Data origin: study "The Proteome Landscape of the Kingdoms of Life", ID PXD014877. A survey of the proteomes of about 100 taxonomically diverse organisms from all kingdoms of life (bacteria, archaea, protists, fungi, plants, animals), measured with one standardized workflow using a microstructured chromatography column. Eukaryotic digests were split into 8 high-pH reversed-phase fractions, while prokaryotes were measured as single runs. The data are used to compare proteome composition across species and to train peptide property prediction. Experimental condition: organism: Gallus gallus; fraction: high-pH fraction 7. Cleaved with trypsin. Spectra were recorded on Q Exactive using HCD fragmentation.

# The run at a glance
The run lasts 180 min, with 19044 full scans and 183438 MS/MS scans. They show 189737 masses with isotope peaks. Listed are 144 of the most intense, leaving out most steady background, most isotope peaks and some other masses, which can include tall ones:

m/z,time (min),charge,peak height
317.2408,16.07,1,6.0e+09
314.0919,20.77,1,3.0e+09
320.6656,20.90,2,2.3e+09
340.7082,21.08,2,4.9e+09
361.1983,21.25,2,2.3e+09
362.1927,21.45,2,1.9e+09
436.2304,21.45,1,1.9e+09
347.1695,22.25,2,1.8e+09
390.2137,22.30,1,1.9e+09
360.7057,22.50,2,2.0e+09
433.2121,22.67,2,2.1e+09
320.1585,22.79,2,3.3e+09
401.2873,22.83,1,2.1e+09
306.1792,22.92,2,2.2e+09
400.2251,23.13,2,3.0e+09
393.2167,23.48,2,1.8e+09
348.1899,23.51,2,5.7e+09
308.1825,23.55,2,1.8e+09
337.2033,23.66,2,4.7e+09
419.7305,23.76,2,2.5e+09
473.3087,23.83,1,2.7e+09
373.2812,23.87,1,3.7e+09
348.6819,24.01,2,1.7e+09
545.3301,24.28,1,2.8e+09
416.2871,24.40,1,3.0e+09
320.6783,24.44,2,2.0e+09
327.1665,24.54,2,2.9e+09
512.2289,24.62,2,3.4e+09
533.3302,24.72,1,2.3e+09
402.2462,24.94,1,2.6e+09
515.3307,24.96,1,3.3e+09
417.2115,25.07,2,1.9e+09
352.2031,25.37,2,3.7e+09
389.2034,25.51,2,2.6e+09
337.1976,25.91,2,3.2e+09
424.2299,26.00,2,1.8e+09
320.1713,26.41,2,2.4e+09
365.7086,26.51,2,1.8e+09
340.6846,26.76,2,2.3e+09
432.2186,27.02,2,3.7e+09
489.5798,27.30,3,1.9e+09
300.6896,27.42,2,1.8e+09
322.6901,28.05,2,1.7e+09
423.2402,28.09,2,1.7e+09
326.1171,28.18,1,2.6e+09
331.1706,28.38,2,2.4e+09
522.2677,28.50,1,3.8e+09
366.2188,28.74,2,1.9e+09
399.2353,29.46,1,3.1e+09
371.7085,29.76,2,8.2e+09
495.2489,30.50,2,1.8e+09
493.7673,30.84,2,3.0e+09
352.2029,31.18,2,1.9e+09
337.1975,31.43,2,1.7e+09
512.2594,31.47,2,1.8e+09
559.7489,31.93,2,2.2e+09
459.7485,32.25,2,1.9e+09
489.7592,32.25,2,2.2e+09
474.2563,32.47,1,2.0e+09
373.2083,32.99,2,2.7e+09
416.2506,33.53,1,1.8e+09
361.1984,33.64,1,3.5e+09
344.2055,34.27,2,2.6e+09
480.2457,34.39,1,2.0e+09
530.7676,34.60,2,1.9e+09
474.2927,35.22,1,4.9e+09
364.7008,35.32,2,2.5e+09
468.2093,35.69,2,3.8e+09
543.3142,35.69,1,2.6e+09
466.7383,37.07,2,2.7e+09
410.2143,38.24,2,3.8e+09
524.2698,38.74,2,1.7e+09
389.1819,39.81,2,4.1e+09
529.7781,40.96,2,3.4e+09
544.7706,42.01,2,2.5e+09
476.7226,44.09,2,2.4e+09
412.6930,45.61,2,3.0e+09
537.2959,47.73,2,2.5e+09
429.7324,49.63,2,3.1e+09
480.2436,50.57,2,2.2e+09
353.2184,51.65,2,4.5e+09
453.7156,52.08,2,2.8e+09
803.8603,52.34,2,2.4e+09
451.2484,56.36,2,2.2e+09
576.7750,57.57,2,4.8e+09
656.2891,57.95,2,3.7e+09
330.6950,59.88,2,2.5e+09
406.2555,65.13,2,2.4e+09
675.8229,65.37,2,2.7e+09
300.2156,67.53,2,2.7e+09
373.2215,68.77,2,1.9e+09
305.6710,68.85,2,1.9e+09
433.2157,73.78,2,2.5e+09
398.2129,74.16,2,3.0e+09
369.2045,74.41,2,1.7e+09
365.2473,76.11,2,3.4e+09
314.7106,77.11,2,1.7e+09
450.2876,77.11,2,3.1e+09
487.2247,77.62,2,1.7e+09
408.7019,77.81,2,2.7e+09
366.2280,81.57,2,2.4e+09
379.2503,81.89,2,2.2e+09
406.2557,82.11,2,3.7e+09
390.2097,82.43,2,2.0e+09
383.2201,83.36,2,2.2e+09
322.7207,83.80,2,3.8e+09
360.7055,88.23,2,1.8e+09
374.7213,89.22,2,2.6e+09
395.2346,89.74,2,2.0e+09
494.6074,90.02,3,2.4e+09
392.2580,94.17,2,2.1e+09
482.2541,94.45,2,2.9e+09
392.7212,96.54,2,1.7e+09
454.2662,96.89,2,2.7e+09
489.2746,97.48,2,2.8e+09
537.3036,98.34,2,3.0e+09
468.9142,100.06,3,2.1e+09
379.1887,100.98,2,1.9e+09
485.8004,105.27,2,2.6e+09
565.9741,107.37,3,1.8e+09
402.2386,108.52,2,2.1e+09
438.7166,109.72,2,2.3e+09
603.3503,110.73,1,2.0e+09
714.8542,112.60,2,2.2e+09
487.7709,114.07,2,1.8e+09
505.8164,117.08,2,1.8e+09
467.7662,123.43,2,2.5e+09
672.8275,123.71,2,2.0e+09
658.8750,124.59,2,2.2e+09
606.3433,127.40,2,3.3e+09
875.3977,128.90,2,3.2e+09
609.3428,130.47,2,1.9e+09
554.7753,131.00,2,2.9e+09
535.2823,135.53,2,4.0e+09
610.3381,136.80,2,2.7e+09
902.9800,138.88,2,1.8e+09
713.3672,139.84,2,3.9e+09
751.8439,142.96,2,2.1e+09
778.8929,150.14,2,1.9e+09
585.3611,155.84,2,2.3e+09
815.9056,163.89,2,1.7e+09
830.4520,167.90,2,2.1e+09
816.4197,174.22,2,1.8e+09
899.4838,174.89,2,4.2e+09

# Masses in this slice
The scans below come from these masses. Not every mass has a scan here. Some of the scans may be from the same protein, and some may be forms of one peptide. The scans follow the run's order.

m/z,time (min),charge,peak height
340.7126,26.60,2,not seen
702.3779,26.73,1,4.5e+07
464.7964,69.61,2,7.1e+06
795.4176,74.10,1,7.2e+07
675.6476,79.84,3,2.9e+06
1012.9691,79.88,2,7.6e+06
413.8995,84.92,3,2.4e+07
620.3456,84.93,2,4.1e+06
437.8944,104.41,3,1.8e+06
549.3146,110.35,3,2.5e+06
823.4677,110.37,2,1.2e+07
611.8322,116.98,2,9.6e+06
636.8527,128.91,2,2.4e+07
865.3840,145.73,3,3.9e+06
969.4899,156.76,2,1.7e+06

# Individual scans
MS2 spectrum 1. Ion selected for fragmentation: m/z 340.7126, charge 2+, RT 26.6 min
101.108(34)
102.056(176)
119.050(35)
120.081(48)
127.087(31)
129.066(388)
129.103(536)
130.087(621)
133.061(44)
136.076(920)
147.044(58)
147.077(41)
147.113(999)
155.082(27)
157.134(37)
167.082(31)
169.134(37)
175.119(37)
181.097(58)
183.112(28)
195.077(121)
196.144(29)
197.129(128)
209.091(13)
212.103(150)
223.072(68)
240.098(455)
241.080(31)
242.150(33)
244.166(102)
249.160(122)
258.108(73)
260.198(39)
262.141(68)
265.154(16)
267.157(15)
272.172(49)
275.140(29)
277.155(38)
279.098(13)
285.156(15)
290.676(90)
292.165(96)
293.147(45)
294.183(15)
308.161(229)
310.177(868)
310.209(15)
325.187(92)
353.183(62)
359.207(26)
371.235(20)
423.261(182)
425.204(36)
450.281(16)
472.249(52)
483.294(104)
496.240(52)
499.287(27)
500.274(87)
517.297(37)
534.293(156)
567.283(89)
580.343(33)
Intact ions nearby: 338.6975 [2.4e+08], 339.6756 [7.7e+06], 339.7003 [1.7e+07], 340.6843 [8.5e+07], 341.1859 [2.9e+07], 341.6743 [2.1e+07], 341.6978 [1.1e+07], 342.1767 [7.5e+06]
Annotated peaks: y1 +K (147.113) | y2 +P (244.166) | y5 +PAA (483.294) | y5^2 (242.150) | y6 +P (580.343) | y6^2 (290.676) | b2 +VP (197.129) | b3 +P (294.183) | y1-H2O (129.103) | y1-NH3 (130.087) | a2 (169.134) | imm K (101.108)
Match: VPPAAPK as its M+1 isotope (probable)
From: Zinc finger protein ZFPM1 (ZFPM1, A0A8V0XXX3)

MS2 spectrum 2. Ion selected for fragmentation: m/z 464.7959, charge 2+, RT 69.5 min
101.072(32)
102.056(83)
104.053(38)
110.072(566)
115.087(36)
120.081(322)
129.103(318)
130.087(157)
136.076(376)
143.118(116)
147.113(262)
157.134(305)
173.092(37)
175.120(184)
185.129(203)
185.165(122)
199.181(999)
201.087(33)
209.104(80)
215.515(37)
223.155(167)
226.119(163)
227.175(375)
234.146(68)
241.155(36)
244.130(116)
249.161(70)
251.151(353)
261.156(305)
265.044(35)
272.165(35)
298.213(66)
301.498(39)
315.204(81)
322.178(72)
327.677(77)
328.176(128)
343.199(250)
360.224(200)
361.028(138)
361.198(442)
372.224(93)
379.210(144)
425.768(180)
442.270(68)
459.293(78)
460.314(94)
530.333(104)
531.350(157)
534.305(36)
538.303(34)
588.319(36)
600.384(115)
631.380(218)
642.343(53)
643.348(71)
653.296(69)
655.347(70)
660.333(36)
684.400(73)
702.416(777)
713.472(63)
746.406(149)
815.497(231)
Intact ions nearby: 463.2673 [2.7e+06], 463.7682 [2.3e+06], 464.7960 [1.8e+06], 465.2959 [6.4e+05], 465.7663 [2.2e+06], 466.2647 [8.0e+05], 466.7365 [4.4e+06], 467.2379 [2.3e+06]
Annotated peaks: y1 +K (147.113) | y2 +N (261.156) | y3 +V (360.224) | y4 +V (459.293) | y5 +A (530.333) | y6 +T (631.380) | y7 +A (702.416) | y8 +L (815.497) | b2 +IL (227.175) | b3 +A (298.213) | y1-H2O (129.103) | y1-NH3 (130.087) | y2-NH3 (244.130) | y3-NH3 (343.199) | y4-NH3 (442.270) | y7-H2O (684.400) | a2 (199.181) | internal-LA-CO (157.134) | internal-AT (173.092) | internal-LA (185.129)
Match: ILATAVVNK (secure)
From: Zinc finger protein ZFPM1 (ZFPM1, A0A8V0XXX3)

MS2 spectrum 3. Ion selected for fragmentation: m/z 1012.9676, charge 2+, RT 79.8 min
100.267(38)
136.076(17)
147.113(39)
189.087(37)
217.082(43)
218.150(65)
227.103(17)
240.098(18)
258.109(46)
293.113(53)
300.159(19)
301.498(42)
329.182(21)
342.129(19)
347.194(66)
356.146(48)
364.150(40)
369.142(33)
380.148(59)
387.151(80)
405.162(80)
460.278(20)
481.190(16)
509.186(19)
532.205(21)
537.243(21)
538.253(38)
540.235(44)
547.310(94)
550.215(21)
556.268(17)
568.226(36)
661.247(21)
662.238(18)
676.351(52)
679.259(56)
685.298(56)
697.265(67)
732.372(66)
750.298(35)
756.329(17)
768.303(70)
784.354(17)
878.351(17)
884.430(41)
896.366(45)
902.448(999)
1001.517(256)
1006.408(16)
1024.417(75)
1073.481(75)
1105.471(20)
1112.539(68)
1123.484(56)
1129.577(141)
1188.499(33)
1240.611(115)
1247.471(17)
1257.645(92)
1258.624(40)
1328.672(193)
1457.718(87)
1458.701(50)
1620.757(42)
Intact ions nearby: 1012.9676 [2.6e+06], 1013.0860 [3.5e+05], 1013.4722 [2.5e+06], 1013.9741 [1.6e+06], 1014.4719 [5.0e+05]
Annotated peaks: y1 +K (147.113) | y2 +A (218.150) | y3 +E (347.194) | y4 +I (460.278) | y5 +S (547.310) | y6 +E (676.351) | y8 +PE (902.448) | y9 +V (1001.517) | y10 +Q (1129.577) | y11 +Q (1257.645) | y12 +A (1328.672) | y13 +E (1457.718) | y14 +Y (1620.757) | b2 +ST (189.087) | b4 +SE (405.162) | b5 +Y (568.226) | b6 +E (697.265) | b7 +A (768.303) | b8 +Q (896.366) | b9 +Q (1024.417) | b10 +V (1123.484) | y3-H2O (329.182) | y8-H2O (884.430) | y10-NH3 (1112.539) | y11-NH3 (1240.611) | b3-H2O (258.109) | b4-H2O (387.151) | b5-H2O (550.215) | b6-H2O (679.259) | b7-H2O (750.298) | b8-H2O (878.351) | b9-H2O (1006.408) | b10-H2O (1105.471) | internal-SE (217.082) | internal-PE (227.103) | internal-EY (293.113) | internal-PEE (356.146) | internal-YEA (364.150) | internal-SEY (380.148) | internal-TSEY (481.190) | internal-SEYE (509.186) | imm Y (136.076)
Match: STSEYEAQQVPEESIEAK (secure)
From: Spermatogenesis-associated protein 2 PUB-like domain-containing protein (A0A8V0XWX1)

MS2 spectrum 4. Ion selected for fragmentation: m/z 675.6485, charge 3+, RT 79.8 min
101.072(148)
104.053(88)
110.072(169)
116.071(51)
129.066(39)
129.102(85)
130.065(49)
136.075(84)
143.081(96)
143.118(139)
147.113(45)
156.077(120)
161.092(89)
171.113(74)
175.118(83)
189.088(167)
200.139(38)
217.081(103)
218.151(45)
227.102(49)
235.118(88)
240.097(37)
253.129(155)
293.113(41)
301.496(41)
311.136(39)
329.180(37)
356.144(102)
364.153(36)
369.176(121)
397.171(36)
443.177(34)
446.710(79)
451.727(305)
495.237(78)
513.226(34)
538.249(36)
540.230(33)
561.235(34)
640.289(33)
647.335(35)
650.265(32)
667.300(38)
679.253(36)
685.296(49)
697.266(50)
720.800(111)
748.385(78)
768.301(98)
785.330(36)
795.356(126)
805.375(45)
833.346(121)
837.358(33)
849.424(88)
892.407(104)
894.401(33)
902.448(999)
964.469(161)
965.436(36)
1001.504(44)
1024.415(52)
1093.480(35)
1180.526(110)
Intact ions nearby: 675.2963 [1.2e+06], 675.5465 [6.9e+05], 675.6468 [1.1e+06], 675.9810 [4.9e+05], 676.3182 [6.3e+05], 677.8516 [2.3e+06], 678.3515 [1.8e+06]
Same neutral mass as scan 3, in a different charge state and at about the same time. Recurring here: that scan's b2, b6, b7, b9, y1, y2, y8 and y9.
Annotated peaks: y1 +K (147.113) | y2 +A (218.151) | y8 (902.448) | y8^2 (451.727) | y9 +V (1001.504) | b2 +ST (189.088) | b6 (697.266) | b7 +A (768.301) | b9 +QQ (1024.415) | y1-H2O (129.102) | y2-H2O (200.139) | y3-H2O (329.180) | b6-H2O (679.253) | a2 (161.092) | internal-PEE (356.144) | internal-YEA (364.153) | internal-PEES (443.177) | imm Q (101.072) | imm Y (136.075)
Match: STSEYEAQQVPEESIEAK (probable)
From: Spermatogenesis-associated protein 2 PUB-like domain-containing protein (A0A8V0XWX1)

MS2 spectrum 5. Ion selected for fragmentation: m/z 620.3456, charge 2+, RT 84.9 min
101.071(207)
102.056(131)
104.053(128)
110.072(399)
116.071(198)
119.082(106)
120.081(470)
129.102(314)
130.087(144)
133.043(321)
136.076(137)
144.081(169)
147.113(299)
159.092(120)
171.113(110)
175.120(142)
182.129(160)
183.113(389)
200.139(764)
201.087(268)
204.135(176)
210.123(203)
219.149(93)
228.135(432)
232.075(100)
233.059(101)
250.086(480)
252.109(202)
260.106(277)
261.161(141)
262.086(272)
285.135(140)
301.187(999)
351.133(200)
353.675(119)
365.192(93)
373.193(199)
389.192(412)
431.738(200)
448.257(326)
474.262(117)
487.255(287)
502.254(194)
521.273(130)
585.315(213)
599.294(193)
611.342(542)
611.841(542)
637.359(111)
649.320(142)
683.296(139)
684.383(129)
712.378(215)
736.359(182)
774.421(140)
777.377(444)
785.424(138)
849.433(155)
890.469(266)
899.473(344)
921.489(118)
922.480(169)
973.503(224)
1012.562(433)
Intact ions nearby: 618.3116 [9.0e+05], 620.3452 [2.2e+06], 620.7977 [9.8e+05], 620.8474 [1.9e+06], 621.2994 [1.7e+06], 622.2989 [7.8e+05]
Annotated peaks: y1 +K (147.113) | y2 +G (204.135) | y3 +P (301.187) | y4 +F (448.257) | y5 +H (585.315) | y6 +V (684.383) | y7 +T (785.424) | y8 +N (899.473) | y9 +I (1012.562) | b2 +QV (228.135) | y1-H2O (129.102) | y1-NH3 (130.087) | b2-H2O (210.123) | b7-H2O (774.421) | b8-H2O (921.489) | b8-NH3 (922.480) | a1 (101.071) | a2 (200.139) | precursor-H2O^2 (611.342) | internal-HF (285.135) | imm H (110.072) | imm F (120.081) | precursor-H2O^2 13C (611.841)
Match: QVINTVHFPGK (secure)
From: Spermatogenesis-associated protein 2 PUB-like domain-containing protein (A0A8V0XWX1)

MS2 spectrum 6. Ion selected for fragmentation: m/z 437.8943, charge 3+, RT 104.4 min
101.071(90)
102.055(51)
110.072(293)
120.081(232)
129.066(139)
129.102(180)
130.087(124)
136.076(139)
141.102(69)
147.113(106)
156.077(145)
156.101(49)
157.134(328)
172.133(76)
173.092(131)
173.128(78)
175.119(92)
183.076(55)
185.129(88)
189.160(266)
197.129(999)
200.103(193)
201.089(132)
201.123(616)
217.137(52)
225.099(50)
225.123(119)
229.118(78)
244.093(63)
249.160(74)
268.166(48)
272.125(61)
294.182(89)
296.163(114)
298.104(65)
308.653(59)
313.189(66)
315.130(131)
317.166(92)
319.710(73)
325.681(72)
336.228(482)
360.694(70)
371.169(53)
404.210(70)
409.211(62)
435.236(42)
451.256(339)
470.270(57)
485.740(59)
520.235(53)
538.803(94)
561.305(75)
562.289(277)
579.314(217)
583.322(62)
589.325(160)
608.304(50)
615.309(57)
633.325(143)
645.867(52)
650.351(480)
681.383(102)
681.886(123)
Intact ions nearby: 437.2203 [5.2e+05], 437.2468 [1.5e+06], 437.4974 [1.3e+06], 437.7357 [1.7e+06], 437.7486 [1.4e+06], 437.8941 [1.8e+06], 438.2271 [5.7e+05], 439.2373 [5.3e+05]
Annotated peaks: y1 +H (156.077) | y3 +TN (371.169) | y5 +LV (583.322) | y6^2 +H (360.694) | y7^2 +S (404.210) | y8^2 +Y (485.740) | b2 +DI (229.118) | a2 (201.123) | imm H (110.072) | imm Y (136.076)
Match: DILYSHLVTNH (probable)
From: Zinc finger protein ZFPM1 (ZFPM1, A0A8V0XXX3)

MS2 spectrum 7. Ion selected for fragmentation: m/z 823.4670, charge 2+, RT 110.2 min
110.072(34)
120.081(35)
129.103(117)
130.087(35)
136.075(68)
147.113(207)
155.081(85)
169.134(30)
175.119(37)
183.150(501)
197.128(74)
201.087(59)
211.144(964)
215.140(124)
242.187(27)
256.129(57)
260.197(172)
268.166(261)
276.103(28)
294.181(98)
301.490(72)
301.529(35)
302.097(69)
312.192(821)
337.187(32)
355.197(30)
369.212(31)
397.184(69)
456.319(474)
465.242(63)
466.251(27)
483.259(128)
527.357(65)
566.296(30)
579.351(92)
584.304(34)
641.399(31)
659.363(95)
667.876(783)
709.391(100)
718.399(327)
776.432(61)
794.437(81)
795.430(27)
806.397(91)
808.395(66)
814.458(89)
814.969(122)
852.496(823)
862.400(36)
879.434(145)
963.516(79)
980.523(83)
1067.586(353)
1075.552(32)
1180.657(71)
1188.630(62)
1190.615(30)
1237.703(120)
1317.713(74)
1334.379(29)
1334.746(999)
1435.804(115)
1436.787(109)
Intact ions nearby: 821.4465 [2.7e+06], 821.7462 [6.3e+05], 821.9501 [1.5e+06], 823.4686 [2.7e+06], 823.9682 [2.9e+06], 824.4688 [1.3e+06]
Annotated peaks: y1 +K (147.113) | y2 +L (260.197) | y4 +PV (456.319) | y5 +A (527.357) | y6 +N (641.399) | y8 +PN (852.496) | y10 +SQ (1067.586) | y12 +GL (1237.703) | y13 +P (1334.746) | y13^2 (667.876) | y14 +T (1435.804) | y14^2 (718.399) | b2 +PL (211.144) | b3 +T (312.192) | b6 +PGL (579.351) | b8 +SQ (794.437) | b12 (1190.615) | y1-H2O (129.103) | y1-NH3 (130.087) | y2-H2O (242.187) | y13-NH3 (1317.713) | y13-NH3^2 (659.363) | y14-H2O^2 (709.391) | b3-H2O (294.181) | b8-H2O (776.432) | a2 (183.150) | precursor-H2O^2 (814.458) | internal-PG (155.081) | internal-PV-CO (169.134) | internal-PV (197.128) | internal-LT (215.140) | internal-TPG (256.129) | internal-PGL (268.166) | internal-PGLS (355.197) | internal-LTPG (369.212) | internal-PNNA (397.184) | internal-PGLSQ (483.259)
Match: PLTPGLSQPNNAPVLK (secure)
From: Zinc finger protein ZFPM1 (ZFPM1, A0A8V0XXX3)

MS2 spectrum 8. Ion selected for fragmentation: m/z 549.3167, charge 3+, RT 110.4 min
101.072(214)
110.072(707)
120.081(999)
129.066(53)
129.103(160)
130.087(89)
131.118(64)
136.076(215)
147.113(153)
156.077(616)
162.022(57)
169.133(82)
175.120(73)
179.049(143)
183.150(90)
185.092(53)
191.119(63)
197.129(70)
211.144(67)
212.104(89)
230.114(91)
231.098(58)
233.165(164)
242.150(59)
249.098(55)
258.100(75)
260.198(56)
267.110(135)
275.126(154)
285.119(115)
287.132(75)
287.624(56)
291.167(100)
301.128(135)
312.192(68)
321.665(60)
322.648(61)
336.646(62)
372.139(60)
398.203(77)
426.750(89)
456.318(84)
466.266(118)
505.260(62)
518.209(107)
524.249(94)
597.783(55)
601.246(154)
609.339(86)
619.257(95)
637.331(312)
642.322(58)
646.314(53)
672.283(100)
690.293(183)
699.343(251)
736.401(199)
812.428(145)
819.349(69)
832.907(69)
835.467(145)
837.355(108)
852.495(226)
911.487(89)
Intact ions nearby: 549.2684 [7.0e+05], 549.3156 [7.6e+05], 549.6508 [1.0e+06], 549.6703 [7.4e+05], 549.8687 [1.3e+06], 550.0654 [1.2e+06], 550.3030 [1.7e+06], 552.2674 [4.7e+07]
Same neutral mass as scan 7, at another charge and at about the same time. Shared peaks include that scan's b2, b3, y1, y2, y4 and y8.
Annotated peaks: y1 +K (147.113) | y2 +L (260.198) | y4 +PV (456.318) | y8 (852.495) | y8^2 (426.750) | b2 +PL (211.144) | b3 +T (312.192) | b5 +PG (466.266) | y1-H2O (129.103) | y1-NH3 (130.087) | y8-NH3 (835.467) | a2 (183.150) | imm Q (101.072)
Match: PLTPGLSQPNNAPVLK (probable)
From: Zinc finger protein ZFPM1 (ZFPM1, A0A8V0XXX3)

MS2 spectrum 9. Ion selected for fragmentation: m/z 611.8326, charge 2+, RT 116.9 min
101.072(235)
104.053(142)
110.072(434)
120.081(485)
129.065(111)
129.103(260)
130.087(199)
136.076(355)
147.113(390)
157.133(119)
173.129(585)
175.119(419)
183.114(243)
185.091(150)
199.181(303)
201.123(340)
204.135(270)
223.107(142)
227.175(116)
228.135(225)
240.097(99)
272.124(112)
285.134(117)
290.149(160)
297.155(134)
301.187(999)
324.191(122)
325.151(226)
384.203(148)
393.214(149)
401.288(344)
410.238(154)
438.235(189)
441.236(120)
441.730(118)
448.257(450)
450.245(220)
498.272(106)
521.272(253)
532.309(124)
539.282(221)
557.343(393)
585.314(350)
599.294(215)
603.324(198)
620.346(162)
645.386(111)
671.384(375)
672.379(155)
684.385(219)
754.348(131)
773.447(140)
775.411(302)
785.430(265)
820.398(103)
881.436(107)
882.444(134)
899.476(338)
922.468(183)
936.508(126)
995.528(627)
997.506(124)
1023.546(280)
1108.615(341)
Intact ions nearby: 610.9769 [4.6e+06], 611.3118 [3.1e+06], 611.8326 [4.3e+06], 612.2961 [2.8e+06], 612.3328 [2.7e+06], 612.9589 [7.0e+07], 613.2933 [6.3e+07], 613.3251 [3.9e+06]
Compared with scan 5, this peptide measures about 17.03 Da lighter. Recurring here: scan 5's y1, y2, y3, y4, y5, y6, y7 and y8.
Annotated peaks: y1 +K (147.113) | y2 +G (204.135) | y3 +P (301.187) | y4 +F (448.257) | y5 +H (585.314) | y6 +V (684.385) | y7 +T (785.430) | y7^2 (393.214) | y8 +N (899.476) | y8^2 (450.245) | b3 +[Gln->pyro-Glu]-QVI (324.191) | b4 +N (438.235) | b5 +T (539.282) | b7 +VH (775.411) | b8 +F (922.468) | y1-H2O (129.103) | y1-NH3 (130.087) | y8-NH3 (882.444) | y8-H2O^2 (441.236) | y8-NH3^2 (441.730) | y9-NH3 (995.528) | y9-NH3^2 (498.272) | b5-H2O (521.272) | b6-H2O (620.346) | a2 (183.114) | a4 (410.238) | precursor-NH3^2 (603.324) | internal-TV-CO (173.129) | internal-TV (201.123) | internal-IN (228.135) | internal-HF (285.134) | internal-VHF (384.203) | imm Q (101.072) | imm H (110.072) | imm F (120.081)
Match: [Gln->pyro-Glu]-QVINTVHFPGK (secure)
From: Spermatogenesis-associated protein 2 PUB-like domain-containing protein (A0A8V0XWX1)

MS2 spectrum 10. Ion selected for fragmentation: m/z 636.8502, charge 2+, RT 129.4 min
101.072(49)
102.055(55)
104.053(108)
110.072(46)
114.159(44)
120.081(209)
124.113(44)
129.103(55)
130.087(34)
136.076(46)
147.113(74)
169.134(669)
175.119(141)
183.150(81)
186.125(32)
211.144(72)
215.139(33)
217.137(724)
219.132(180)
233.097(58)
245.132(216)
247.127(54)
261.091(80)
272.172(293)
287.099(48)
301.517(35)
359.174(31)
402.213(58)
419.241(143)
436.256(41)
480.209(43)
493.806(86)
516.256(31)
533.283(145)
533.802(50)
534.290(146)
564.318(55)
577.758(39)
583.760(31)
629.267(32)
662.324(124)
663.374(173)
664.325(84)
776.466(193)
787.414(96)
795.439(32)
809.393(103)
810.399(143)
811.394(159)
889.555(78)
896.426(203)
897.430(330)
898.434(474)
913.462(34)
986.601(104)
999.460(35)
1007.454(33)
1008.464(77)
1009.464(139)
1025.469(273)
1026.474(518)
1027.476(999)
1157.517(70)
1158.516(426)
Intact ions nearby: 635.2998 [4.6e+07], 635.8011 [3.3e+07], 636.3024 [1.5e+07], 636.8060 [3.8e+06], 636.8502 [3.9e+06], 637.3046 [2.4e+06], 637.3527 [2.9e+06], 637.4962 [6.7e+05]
Annotated peaks: y1 +K (147.113) | y4 +FAA (436.256) | y5 +Q (564.318) | y7 +IV (776.466) | y8 +L (889.555) | y9 +P (986.601) | y9^2 (493.806) | b3 +GDN (287.099) | y1-H2O (129.103) | y1-NH3 (130.087) | b5-NH3 (480.209) | imm Q (101.072) | imm F (120.081)
Match: GDNPLIVQFAAK (probable)
From: tRNA-dihydrouridine synthase (DUS4L, A0A8V0XWI8)
Probably co-isolated: IMESFENPFR, charge 2, m/z 635.30; its peaks: y1 (175.119) | b2 (245.132) | y3 (419.241) | y4 (533.283) | y5 (662.324) | y6 (809.393) | y7 (896.426) | y8 (1025.469)

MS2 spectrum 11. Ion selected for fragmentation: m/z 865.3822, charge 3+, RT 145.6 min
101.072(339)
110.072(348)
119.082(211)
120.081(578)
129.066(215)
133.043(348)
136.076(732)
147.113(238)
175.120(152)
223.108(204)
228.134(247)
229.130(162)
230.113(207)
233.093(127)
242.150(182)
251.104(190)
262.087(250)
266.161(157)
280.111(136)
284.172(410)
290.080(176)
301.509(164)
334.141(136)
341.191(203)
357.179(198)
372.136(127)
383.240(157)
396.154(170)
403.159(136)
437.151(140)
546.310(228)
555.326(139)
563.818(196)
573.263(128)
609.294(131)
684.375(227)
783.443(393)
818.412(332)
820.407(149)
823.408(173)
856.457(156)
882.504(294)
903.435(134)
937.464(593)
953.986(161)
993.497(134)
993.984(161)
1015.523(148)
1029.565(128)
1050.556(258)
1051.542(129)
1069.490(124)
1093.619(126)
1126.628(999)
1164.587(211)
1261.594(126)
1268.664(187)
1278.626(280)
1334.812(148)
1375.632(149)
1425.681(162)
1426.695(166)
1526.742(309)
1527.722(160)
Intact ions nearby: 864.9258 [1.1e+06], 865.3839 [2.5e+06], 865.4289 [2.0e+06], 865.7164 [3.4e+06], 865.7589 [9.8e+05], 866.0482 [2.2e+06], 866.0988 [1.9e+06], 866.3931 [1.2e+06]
Annotated peaks: y1 +K (147.113) | y2 +H (284.172) | y3 +V (383.240) | y4 +Y (546.310) | y6 +NY (823.408) | y7 +N (937.464) | y8 +I (1050.556) | y9 +N (1164.587) | y10 +N (1278.626) | y11 +F (1425.681) | y12 +T (1526.742) | y13^2 +I (820.407) | b2 +GA (129.066) | b3 +T (230.113) | y2-H2O (266.161) | y10-NH3 (1261.594) | b4-H2O (372.136) | a2 (101.072) | internal-NI (228.134) | internal-TC[Carbamidomethyl] (262.087) | internal-EC[Carbamidomethyl] (290.080) | internal-C[Carbamidomethyl]FE (437.151) | imm H (110.072) | imm F (120.081) | imm C(cam) (133.043) | imm Y (136.076) | y11 13C (1426.695)
Match: GATC[Carbamidomethyl]FEC[Carbamidomethyl]EITFNNINNYYVHK (secure)
From: Zinc finger protein ZFPM1 (ZFPM1, A0A8V0XXX3)

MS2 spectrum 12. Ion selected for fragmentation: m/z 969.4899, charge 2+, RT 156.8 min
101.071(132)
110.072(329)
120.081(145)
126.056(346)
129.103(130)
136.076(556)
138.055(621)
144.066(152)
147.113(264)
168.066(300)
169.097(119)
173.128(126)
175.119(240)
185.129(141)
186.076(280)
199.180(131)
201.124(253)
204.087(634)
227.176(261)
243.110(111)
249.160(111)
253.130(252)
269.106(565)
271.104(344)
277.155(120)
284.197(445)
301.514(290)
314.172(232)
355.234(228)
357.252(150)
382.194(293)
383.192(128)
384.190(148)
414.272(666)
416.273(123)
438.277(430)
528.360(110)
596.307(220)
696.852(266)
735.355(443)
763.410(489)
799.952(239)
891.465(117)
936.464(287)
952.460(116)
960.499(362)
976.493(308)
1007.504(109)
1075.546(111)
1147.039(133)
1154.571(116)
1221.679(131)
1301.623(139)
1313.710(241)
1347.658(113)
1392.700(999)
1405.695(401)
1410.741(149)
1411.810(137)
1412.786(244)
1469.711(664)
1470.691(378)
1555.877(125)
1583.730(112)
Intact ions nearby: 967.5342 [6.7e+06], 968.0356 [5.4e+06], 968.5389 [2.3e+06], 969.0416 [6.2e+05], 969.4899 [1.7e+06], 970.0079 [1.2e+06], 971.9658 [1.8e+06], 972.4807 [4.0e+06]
Annotated peaks: y1 +K (147.113) | y3 +PL (357.252) | y8 (936.464) | y9 +A (1007.504) | y10 +F (1154.571) | y11 +M[Oxidation] (1301.623) | y13 +PA (1469.711) | y13^2 (735.355) | y14 +N (1583.730) | b3 +GLL (284.197) | b4 +A (355.234) | y1-H2O (129.103) | y13-CH4SO (1405.695) | precursor-H2O^2 (960.499) | imm F (120.081) | imm Y (136.076)
Match: GLLANPAM[Oxidation]FAGYEETPLK (secure)
From: tRNA-dihydrouridine synthase (DUS4L, A0A8V0XWI8)

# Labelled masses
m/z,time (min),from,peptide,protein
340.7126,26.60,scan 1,VPPAAPK as its M+1 isotope,ZFPM1
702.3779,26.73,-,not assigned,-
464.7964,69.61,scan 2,ILATAVVNK,ZFPM1
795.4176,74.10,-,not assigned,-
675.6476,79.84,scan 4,STSEYEAQQVPEESIEAK,Spermatogenesis-associated protein 2 PUB-like domain-containing protein (A0A8V0XWX1)
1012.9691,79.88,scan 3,STSEYEAQQVPEESIEAK,Spermatogenesis-associated protein 2 PUB-like domain-containing protein (A0A8V0XWX1)
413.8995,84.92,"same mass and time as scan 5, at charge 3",QVINTVHFPGK,Spermatogenesis-associated protein 2 PUB-like domain-containing protein (A0A8V0XWX1)
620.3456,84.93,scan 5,QVINTVHFPGK,Spermatogenesis-associated protein 2 PUB-like domain-containing protein (A0A8V0XWX1)
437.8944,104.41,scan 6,DILYSHLVTNH,ZFPM1
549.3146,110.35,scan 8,PLTPGLSQPNNAPVLK,ZFPM1
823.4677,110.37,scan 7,PLTPGLSQPNNAPVLK,ZFPM1
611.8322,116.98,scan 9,[Gln->pyro-Glu]-QVINTVHFPGK,Spermatogenesis-associated protein 2 PUB-like domain-containing protein (A0A8V0XWX1)
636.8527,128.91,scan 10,GDNPLIVQFAAK,DUS4L
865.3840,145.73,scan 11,GATC[Carbamidomethyl]FEC[Carbamidomethyl]EITFNNINNYYVHK,ZFPM1
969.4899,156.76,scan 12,GLLANPAM[Oxidation]FAGYEETPLK,DUS4L

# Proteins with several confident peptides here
- Scans 1, 2, 6, 7, 8 and 11: 5 peptides of Zinc finger protein ZFPM1 (ZFPM1, A0A8V0XXX3). These scans cover residues 252-260, 380-390, 413-428, 627-647 and 669-675 of its 1099 residues.
- Scans 3, 4, 5 and 9: 2 peptides of Spermatogenesis-associated protein 2 PUB-like domain-containing protein (A0A8V0XWX1). These scans cover residues 178-188 and 271-288 of its 509 residues.
- Scans 10 and 12: 2 peptides of tRNA-dihydrouridine synthase (DUS4L, A0A8V0XWI8). These scans cover residues 79-90 and 241-258 of its 318 residues.